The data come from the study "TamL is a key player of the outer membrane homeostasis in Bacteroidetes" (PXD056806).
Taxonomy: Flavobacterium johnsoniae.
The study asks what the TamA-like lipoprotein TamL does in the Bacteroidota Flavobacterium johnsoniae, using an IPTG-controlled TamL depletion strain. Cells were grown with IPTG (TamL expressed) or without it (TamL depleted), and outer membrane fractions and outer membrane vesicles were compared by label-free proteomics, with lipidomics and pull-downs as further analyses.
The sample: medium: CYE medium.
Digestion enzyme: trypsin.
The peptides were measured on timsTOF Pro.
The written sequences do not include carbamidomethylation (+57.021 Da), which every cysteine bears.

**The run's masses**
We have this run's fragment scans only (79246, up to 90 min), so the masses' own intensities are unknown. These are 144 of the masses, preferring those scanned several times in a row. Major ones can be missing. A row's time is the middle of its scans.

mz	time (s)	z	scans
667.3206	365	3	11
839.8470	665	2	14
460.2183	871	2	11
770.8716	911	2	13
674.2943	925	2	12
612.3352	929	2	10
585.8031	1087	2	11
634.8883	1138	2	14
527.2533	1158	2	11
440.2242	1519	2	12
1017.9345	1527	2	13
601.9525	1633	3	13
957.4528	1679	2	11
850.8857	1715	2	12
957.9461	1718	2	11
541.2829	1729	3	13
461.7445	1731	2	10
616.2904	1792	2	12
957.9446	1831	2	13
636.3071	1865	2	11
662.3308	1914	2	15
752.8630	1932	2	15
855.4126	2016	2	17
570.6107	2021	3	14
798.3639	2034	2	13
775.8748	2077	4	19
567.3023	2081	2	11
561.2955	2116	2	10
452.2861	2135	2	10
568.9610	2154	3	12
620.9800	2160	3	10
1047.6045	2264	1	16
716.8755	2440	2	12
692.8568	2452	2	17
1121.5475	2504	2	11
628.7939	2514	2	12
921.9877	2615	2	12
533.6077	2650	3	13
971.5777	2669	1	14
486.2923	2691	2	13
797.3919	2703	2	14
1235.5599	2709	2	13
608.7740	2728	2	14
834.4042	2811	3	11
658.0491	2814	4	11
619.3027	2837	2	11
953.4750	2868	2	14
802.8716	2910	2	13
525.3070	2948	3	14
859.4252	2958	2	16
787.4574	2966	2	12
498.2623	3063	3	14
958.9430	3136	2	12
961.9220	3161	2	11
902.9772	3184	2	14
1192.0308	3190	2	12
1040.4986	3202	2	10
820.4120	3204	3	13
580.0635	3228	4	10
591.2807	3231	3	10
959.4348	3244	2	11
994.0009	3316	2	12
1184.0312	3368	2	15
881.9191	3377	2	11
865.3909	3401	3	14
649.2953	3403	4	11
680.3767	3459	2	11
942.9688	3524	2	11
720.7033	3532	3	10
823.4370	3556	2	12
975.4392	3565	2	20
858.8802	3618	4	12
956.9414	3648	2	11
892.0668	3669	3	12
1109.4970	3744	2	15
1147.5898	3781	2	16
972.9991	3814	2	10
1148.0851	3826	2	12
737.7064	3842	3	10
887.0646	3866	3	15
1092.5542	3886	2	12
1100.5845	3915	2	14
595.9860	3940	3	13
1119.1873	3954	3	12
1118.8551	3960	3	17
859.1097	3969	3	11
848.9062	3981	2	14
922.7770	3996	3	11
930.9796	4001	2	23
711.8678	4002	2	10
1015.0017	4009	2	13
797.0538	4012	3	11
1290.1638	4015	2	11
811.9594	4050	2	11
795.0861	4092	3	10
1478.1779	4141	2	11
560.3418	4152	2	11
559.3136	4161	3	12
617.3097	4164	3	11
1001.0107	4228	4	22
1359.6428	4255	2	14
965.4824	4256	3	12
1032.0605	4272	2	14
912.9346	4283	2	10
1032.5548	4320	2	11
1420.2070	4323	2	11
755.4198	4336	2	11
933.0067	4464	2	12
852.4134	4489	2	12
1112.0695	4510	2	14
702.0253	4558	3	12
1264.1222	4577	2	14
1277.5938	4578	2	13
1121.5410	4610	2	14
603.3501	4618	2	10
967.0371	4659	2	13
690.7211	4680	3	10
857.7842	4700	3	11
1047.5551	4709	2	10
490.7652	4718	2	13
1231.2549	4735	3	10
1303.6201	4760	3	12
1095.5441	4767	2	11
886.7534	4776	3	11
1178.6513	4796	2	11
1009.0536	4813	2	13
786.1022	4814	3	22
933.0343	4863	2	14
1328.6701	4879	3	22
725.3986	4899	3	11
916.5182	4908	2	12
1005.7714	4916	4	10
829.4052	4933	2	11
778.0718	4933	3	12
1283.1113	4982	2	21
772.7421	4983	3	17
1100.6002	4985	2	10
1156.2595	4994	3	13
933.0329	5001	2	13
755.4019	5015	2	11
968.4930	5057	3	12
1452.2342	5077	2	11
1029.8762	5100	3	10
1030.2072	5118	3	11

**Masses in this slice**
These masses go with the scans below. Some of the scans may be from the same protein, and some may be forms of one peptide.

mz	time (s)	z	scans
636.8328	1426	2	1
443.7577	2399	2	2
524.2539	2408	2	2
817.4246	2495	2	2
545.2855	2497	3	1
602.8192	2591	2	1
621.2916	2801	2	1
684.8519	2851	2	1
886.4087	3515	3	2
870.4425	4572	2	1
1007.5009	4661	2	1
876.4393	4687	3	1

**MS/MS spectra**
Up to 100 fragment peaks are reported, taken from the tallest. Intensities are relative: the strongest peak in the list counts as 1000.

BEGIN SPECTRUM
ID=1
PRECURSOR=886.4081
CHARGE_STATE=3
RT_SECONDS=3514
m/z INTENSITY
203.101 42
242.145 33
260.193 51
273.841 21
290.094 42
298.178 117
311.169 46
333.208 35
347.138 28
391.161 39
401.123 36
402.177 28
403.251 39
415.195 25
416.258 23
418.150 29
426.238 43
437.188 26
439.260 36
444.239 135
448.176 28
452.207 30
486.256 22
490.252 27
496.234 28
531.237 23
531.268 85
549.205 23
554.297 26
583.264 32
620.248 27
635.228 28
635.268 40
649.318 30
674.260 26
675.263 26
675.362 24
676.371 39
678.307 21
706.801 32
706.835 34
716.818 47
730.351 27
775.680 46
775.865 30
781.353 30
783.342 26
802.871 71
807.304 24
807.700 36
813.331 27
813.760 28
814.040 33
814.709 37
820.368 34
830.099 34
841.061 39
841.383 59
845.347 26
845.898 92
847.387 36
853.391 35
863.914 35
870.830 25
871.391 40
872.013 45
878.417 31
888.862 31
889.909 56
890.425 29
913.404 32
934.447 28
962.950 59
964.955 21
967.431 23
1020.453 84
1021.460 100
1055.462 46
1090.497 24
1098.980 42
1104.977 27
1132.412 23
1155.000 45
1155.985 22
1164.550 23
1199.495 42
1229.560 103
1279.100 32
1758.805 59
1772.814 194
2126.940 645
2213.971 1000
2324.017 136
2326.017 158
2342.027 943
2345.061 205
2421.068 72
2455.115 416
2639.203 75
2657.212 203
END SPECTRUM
Assignments: [(260.193, "y2 +LK"), (675.362, "y6"), (730.351, "y12^2+"), (845.898, "y15^2+ +SGS"), (962.950, "y17^2+ +FS"), (1020.453, "y18^2+ +D"), (2126.940, "y19 +S"), (2213.971, "y20 +S"), (2342.027, "y21 +Q"), (2455.115, "y22 +I"), (203.101, "b2 +TT"), (444.239, "b4 +IQ"), (531.268, "b5 +S"), (967.431, "b9"), (1199.495, "b22^2+"), (1055.462, "y19-NH3^2+"), (1098.980, "y20-NH3^2+"), (2324.017, "y21-H2O"), (298.178, "b3-H2O"), (426.238, "b4-H2O"), (2657.212, "precursor")]
Suggested sequence: TTIQSSDFSSGSYSYIEEGDKDLK
Confidence: probable, 90%
Could also be: none
Source protein: Glucosylceramidase (SAMN05444388_101372, A0A1M5GE51)

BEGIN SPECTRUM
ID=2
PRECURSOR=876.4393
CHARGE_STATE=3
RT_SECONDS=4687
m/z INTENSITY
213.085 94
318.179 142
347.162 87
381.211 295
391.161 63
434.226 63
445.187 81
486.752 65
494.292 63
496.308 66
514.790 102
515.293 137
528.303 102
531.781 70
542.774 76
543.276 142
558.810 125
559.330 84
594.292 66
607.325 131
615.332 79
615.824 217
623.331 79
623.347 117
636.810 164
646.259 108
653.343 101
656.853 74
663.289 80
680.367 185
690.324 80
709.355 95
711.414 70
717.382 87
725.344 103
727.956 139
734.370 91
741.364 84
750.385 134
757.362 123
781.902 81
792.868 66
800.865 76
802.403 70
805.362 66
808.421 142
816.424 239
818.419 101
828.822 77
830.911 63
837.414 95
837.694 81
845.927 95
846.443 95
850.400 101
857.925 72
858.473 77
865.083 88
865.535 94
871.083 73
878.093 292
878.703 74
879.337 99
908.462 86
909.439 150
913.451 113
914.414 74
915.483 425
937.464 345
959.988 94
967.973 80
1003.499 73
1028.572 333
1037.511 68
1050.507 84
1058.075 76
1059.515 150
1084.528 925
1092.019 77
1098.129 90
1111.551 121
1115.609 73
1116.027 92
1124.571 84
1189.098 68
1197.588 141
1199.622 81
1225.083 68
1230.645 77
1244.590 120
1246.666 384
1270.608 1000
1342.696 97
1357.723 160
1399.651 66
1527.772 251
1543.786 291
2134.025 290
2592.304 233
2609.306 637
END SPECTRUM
Assignments: [(381.211, "y3 +FSK"), (494.292, "y4 +L"), (623.347, "y5 +E"), (808.421, "y7 +NA"), (937.464, "y8 +E"), (1084.528, "y9 +F"), (542.774, "y9^2+"), (1270.608, "y10 +W"), (318.179, "b3 +GFL"), (816.424, "b8"), (915.483, "b9 +V"), (1028.572, "b10 +L"), (514.790, "b10^2+"), (1115.609, "b11 +S"), (615.332, "b12^2+ +N"), (1357.723, "b13 +Q"), (1543.786, "b14 +W"), (845.927, "b15^2+ +F"), (2134.025, "b19"), (1197.588, "b21^2+ +LF"), (837.414, "b15-NH3^2+"), (1189.098, "b21-NH3^2+"), (391.161, "int(FEN)")]
Suggested sequence: GFLKPDGTVLSNQWFENAELFSK
Confidence: confident, 99%
Could also be: none
Source protein: WG repeat-containing protein (Fjoh_1108, A5FKY2)

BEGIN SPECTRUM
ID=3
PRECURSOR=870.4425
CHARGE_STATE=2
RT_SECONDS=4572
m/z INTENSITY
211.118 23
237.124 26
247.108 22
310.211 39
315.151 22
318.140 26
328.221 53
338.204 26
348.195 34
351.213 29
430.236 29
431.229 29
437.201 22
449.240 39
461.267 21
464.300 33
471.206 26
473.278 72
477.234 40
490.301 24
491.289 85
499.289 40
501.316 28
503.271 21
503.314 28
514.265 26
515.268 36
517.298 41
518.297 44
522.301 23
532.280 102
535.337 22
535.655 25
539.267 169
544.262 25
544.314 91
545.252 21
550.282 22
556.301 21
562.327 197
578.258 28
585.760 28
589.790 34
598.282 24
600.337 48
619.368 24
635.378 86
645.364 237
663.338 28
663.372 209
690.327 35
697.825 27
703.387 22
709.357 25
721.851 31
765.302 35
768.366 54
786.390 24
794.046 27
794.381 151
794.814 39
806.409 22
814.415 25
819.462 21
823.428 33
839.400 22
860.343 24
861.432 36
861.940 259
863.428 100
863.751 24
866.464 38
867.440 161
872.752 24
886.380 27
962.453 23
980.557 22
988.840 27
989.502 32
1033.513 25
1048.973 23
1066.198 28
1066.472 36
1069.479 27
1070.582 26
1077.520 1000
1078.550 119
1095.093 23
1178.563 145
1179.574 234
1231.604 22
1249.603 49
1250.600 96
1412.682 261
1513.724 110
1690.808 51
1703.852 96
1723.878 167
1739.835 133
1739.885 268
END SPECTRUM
Assignments: [(794.381, "y7"), (1077.520, "y9 +PW"), (539.267, "y9^2+"), (1178.563, "y10 +T"), (589.790, "y10^2+"), (1249.603, "y11 +A"), (1412.682, "y12 +Y"), (1513.724, "y13 +T"), (328.221, "b3 +LLT"), (491.289, "b4 +Y"), (562.327, "b5 +A"), (663.372, "b6 +T"), (690.327, "y6-NH3"), (962.453, "y8-H2O"), (1231.604, "y11-H2O"), (697.825, "y12-H2O^2+"), (310.211, "b3-H2O"), (473.278, "b4-H2O"), (544.314, "b5-H2O"), (645.364, "b6-H2O"), (635.378, "a6"), (861.432, "precursor-H2O^2+"), (861.940, "precursor-NH3^2+"), (1739.885, "precursor"), (437.201, "int(TYAT)"), (449.240, "int(LTYA)")]
Suggested sequence: LLTYATPWSPNAFMK
Confidence: probable, 90%
Could also be: none
Source protein: Glucosylceramidase (SAMN05444388_101372, A0A1M5GE51)

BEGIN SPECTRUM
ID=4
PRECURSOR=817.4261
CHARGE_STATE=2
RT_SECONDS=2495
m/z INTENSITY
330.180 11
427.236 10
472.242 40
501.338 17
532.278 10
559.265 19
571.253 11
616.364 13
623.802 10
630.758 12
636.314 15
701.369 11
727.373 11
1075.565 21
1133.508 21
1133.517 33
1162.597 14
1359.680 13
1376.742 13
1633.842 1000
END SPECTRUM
Assignments: [(501.338, "y4"), (616.364, "y5 +D"), (1075.565, "y9"), (1162.597, "y10 +S"), (472.242, "b4"), (559.265, "b5 +S"), (727.373, "b7 +PA"), (1133.508, "b10 +QYD"), (623.802, "b11^2+ +L"), (1359.680, "b12 +I"), (1633.842, "precursor")]
Suggested sequence: KEDVSPAQYDLIQK
Confidence: probable, 90%
Could also be: none
Source protein: Uncharacterized protein (Fjoh_2853, A5FFZ4)

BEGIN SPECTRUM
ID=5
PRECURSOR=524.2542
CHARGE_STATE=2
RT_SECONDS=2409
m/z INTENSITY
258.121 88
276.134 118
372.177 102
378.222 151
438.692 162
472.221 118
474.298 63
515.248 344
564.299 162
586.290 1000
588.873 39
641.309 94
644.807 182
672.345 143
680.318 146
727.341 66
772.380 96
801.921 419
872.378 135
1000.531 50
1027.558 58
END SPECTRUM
Assignments: [(586.290, "y5"), (772.380, "y6 +W"), (276.134, "b2 +QF"), (472.221, "y4-NH3"), (258.121, "b2-H2O"), (515.248, "precursor-H2O^2+")]
Suggested sequence: QFWPNAER
Confidence: possible, 45%
Could also be: none
Source protein: Glucosylceramidase (SAMN05444388_101372, A0A1M5GE51), if the peptide is right

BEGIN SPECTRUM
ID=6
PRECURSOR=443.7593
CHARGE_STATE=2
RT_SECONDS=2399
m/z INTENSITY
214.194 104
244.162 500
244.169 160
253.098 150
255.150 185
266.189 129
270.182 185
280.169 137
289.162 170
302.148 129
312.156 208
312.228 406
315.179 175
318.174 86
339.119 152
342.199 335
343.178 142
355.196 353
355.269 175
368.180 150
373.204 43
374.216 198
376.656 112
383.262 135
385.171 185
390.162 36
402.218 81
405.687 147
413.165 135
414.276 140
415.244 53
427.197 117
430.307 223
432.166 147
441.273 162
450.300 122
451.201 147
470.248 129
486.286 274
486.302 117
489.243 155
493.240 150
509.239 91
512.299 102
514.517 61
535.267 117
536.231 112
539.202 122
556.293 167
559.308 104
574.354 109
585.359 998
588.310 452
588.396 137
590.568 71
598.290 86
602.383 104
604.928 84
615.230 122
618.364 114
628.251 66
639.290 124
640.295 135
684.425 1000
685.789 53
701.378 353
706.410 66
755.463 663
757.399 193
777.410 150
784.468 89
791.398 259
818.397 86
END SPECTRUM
Assignments: [(244.162, "y2 +PK"), (373.204, "y3 +E"), (486.286, "y4 +L"), (585.359, "y5 +V"), (684.425, "y6 +V"), (755.463, "y7 +A"), (302.148, "b3 +MAV"), (355.196, "y3-H2O"), (342.199, "int(VLE)"), (383.262, "int(AVVL)")]
Suggested sequence: MAVVLEPK
Confidence: confident, 99%
Could also be: none
Source protein: WG repeat-containing protein (Fjoh_1108, A5FKY2)

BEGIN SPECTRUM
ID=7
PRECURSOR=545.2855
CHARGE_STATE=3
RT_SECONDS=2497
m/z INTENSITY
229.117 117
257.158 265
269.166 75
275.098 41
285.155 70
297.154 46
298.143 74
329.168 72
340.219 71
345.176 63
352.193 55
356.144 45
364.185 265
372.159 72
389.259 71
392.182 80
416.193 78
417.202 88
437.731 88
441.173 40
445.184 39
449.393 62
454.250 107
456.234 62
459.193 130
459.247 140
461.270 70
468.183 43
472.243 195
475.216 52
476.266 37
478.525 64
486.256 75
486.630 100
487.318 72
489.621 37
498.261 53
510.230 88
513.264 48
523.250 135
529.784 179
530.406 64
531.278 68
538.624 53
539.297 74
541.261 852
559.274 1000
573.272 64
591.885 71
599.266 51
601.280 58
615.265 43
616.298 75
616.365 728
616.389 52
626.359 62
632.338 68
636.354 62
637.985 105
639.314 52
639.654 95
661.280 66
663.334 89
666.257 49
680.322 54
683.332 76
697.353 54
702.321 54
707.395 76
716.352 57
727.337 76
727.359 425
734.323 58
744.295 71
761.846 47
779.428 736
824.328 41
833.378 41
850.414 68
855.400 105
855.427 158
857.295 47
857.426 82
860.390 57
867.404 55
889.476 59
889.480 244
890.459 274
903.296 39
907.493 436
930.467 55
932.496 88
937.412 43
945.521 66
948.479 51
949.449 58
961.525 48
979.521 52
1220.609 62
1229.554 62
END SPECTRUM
Same neutral mass as scan 4, at another charge and at about the same time. Shared peaks include that scan's b4, b5, b7 and y5.
Assignments: [(616.365, "y5"), (779.428, "y6 +Y"), (907.493, "y7 +Q"), (454.250, "y7^2+"), (472.243, "b4"), (559.274, "b5 +S"), (727.359, "b7 +PA"), (364.185, "b7^2+"), (855.427, "b8 +Q"), (889.476, "y7-H2O"), (890.459, "y7-NH3"), (529.784, "y9-NH3^2+"), (356.144, "b3-NH3"), (541.261, "b5-H2O"), (1229.554, "b11-NH3"), (345.176, "a3"), (531.278, "a5"), (229.117, "int(DL)"), (297.154, "int(PAQ)"), (392.182, "int(YDL)")]
Suggested sequence: KEDVSPAQYDLIQK
Confidence: probable, 90%
Could also be: none
Source protein: Uncharacterized protein (Fjoh_2853, A5FFZ4)

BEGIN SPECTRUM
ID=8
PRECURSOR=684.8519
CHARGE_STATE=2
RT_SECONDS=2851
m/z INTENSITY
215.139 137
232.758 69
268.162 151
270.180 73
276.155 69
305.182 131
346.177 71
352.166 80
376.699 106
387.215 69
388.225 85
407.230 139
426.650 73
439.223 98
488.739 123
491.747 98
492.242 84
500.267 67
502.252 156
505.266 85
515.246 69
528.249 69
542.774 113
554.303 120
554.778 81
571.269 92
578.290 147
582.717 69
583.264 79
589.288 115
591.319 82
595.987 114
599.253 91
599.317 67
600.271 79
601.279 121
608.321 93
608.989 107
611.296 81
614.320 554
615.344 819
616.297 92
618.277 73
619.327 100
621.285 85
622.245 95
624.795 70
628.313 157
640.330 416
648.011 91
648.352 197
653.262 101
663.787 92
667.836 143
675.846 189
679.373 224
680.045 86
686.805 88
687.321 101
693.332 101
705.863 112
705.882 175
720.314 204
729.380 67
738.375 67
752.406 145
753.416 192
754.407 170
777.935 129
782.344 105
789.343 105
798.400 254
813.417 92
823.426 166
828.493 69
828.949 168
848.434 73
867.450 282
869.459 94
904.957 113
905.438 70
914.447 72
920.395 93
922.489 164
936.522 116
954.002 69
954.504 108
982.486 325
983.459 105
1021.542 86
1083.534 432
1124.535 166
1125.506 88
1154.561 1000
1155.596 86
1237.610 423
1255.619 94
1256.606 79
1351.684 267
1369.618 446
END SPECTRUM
Assignments: [(305.182, "y3 +ASK"), (640.330, "y6 +SFT"), (753.416, "y7 +L"), (982.486, "y9 +DN"), (491.747, "y9^2+"), (1083.534, "y10 +T"), (1154.561, "y11 +A"), (1255.619, "y12 +T"), (628.313, "y12^2+"), (215.139, "b2 +LT"), (502.252, "b5 +ATD"), (616.297, "b6 +N"), (729.380, "b7 +L"), (1237.610, "y12-H2O"), (798.400, "b8-H2O"), (675.846, "precursor-H2O^2+")]
Suggested sequence: LTATDNLSFTASK
Confidence: confident, 99%
Could also be: none
Source protein: Glucosylceramidase (SAMN05444388_101372, A0A1M5GE51)
Probable second peptide in the scan: IVGETGGKDFIIAHPSANVK [z=3] - b3 270.180, b7 614.320, y6 615.344, y7 752.406, y9 936.522

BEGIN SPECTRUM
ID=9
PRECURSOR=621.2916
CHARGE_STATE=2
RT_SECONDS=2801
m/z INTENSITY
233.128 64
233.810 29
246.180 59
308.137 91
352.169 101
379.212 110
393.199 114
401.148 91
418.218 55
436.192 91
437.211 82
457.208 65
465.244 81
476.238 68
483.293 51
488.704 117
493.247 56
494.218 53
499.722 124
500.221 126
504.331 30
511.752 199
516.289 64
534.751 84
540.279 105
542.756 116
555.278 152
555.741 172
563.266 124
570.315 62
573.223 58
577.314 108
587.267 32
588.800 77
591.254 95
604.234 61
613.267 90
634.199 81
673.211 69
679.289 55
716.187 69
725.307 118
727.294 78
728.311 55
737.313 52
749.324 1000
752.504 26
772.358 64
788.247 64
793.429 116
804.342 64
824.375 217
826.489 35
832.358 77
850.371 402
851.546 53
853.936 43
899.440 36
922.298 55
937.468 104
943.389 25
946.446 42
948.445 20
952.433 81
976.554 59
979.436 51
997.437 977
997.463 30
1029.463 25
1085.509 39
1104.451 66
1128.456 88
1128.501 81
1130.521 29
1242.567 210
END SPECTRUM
Assignments: [(563.266, "y4"), (749.324, "y6 +EG"), (850.371, "y7 +T"), (997.437, "y8 +F"), (493.247, "b4"), (832.358, "y7-H2O"), (979.436, "y8-H2O"), (555.741, "y9-H2O^2+")]
Suggested sequence: LMFTEGCVER
Confidence: probable, 90%
Could also be: none
Source protein: Glucosylceramidase (SAMN05444388_101372, A0A1M5GE51)

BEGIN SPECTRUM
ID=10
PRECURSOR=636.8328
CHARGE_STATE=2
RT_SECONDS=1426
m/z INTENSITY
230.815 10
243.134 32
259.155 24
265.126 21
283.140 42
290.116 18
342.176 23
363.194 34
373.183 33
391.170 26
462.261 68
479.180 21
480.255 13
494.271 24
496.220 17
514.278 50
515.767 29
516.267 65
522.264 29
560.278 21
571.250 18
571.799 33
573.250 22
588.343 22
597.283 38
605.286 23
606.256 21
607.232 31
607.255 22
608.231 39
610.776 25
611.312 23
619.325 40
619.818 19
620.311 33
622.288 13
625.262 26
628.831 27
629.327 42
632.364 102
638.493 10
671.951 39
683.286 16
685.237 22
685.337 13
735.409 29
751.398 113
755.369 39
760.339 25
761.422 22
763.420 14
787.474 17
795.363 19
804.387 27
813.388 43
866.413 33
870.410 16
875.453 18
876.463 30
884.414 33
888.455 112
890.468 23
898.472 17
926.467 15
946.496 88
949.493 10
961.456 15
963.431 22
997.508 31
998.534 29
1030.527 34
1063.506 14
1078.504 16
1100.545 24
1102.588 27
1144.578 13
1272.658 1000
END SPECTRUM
Assignments: [(588.343, "y5"), (751.398, "y6 +Y"), (888.455, "y7 +H"), (480.255, "y8^2+ +A"), (1030.527, "y9 +A"), (515.767, "y9^2+"), (243.134, "b2 +LE"), (522.264, "b5 +AAH"), (685.337, "b6 +Y"), (813.388, "b7 +Q"), (926.467, "b8 +L"), (997.508, "b9 +A"), (795.363, "b7-H2O"), (494.271, "a5"), (898.472, "a8"), (1272.658, "precursor")]
Suggested sequence: LEAAHYQLAEK
Confidence: confident, 99%
Could also be: none
Source protein: Transcriptional regulator, AraC family (Fjoh_3893, A5FD07)

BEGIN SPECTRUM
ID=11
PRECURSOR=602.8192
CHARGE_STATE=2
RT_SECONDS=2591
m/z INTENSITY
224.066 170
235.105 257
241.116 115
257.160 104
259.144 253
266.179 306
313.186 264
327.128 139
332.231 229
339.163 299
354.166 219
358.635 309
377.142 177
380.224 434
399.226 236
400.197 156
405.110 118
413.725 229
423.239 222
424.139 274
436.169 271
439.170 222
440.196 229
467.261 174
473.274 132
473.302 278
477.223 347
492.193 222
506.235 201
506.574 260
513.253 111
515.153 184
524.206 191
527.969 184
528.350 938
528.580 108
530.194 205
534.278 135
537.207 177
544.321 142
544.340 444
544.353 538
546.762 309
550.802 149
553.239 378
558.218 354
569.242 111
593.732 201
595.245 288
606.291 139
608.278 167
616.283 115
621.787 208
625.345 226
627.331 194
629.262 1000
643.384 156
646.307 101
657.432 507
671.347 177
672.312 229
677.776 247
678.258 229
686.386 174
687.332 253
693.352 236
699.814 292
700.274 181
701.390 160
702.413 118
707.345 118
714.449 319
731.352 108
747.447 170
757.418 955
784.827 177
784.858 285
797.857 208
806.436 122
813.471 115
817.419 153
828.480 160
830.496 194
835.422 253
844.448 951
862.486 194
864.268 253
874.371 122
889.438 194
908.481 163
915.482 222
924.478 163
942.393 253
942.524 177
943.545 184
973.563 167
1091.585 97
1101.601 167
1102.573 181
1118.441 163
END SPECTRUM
Assignments: [(473.302, "y4"), (544.340, "y5 +A"), (657.432, "y6 +I"), (714.449, "y7 +G"), (828.480, "y8 +N"), (942.524, "y9 +N"), (377.142, "b3 +DFN"), (257.160, "y2-H2O"), (530.194, "b5-H2O"), (235.105, "a2")]
Suggested sequence: DFNNGIAVVQK
Confidence: probable, 90%
Could also be: none
Source protein: WG repeat-containing protein (Fjoh_1108, A5FKY2)

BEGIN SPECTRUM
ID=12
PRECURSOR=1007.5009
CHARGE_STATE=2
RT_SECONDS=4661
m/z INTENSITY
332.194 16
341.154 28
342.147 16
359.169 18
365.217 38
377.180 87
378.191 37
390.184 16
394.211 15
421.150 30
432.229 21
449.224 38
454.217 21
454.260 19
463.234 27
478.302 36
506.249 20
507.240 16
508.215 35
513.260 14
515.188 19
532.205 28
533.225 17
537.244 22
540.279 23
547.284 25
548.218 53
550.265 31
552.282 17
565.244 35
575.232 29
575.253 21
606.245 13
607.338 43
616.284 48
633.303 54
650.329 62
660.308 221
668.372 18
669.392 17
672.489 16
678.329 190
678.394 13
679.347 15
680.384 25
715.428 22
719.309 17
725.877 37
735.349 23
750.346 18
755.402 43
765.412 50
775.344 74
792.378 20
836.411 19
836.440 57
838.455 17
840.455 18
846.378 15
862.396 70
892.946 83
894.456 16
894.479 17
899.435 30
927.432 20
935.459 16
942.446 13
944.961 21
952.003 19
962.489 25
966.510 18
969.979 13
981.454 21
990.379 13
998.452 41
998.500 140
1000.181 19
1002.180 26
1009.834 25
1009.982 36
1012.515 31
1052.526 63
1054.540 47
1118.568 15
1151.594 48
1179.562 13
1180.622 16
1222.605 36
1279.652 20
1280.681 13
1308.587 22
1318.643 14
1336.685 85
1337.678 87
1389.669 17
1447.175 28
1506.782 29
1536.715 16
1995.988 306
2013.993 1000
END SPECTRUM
Assignments: [(365.217, "y3 +FAK"), (478.302, "y4 +I"), (607.338, "y5 +E"), (678.394, "y6 +A"), (765.412, "y7 +S"), (836.440, "y8 +A"), (1052.526, "y10 +TD"), (1151.594, "y11 +V"), (1279.652, "y13 +GA"), (1336.685, "y14 +G"), (1506.782, "y16 +GI"), (892.946, "y18^2+ +FM"), (377.180, "b3 +QTF"), (508.215, "b4 +M"), (565.244, "b5 +G"), (678.329, "b6 +I"), (735.349, "b7 +G"), (792.378, "b8 +G"), (962.489, "b10 +AV"), (1536.715, "b16"), (1318.643, "y14-H2O"), (359.169, "b3-H2O"), (548.218, "b5-NH3"), (660.308, "b6-H2O"), (775.344, "b8-NH3"), (846.378, "b9-NH3"), (1389.669, "b15-H2O"), (650.329, "a6"), (998.500, "precursor-H2O^2+"), (2013.993, "precursor"), (332.194, "int(IFA)"), (449.224, "int(FMGI)"), (1337.678, "y14 isotope")]
Suggested sequence: QTFMGIGGAVTDASAEIFAK
Confidence: confident, 99%
Could also be: none
Source protein: Glucosylceramidase (SAMN05444388_101372, A0A1M5GE51)

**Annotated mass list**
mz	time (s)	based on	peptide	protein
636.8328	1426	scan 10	LEAAHYQLAEK	Transcriptional regulator, AraC family (A5FD07)
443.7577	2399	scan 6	MAVVLEPK	WG repeat-containing protein (A5FKY2)
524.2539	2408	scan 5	QFWPNAER (only a guess)	Glucosylceramidase (A0A1M5GE51), if the peptide is right
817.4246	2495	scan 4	KEDVSPAQYDLIQK	Uncharacterized protein (A5FFZ4)
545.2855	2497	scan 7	KEDVSPAQYDLIQK	Uncharacterized protein (A5FFZ4)
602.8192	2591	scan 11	DFNNGIAVVQK	WG repeat-containing protein (A5FKY2)
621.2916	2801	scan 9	LMFTEGCVER	Glucosylceramidase (A0A1M5GE51)
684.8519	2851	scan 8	LTATDNLSFTASK	Glucosylceramidase (A0A1M5GE51)
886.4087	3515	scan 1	TTIQSSDFSSGSYSYIEEGDKDLK	Glucosylceramidase (A0A1M5GE51)
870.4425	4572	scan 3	LLTYATPWSPNAFMK	Glucosylceramidase (A0A1M5GE51)
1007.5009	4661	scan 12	QTFMGIGGAVTDASAEIFAK	Glucosylceramidase (A0A1M5GE51)
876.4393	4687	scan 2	GFLKPDGTVLSNQWFENAELFSK	WG repeat-containing protein (A5FKY2)

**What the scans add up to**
- Scans 1, 3, 8, 9 and 12: 5 peptides of Glucosylceramidase (SAMN05444388_101372, A0A1M5GE51). These scans cover residues 51-63, 81-100, 127-150, 176-190 and 334-343 of its 487 residues. Scan 5 may belong here too.
- Scans 2, 6 and 11: 3 peptides of WG repeat-containing protein (Fjoh_1108, A5FKY2). These scans cover residues 84-94, 139-146 and 349-371 of its 409 residues.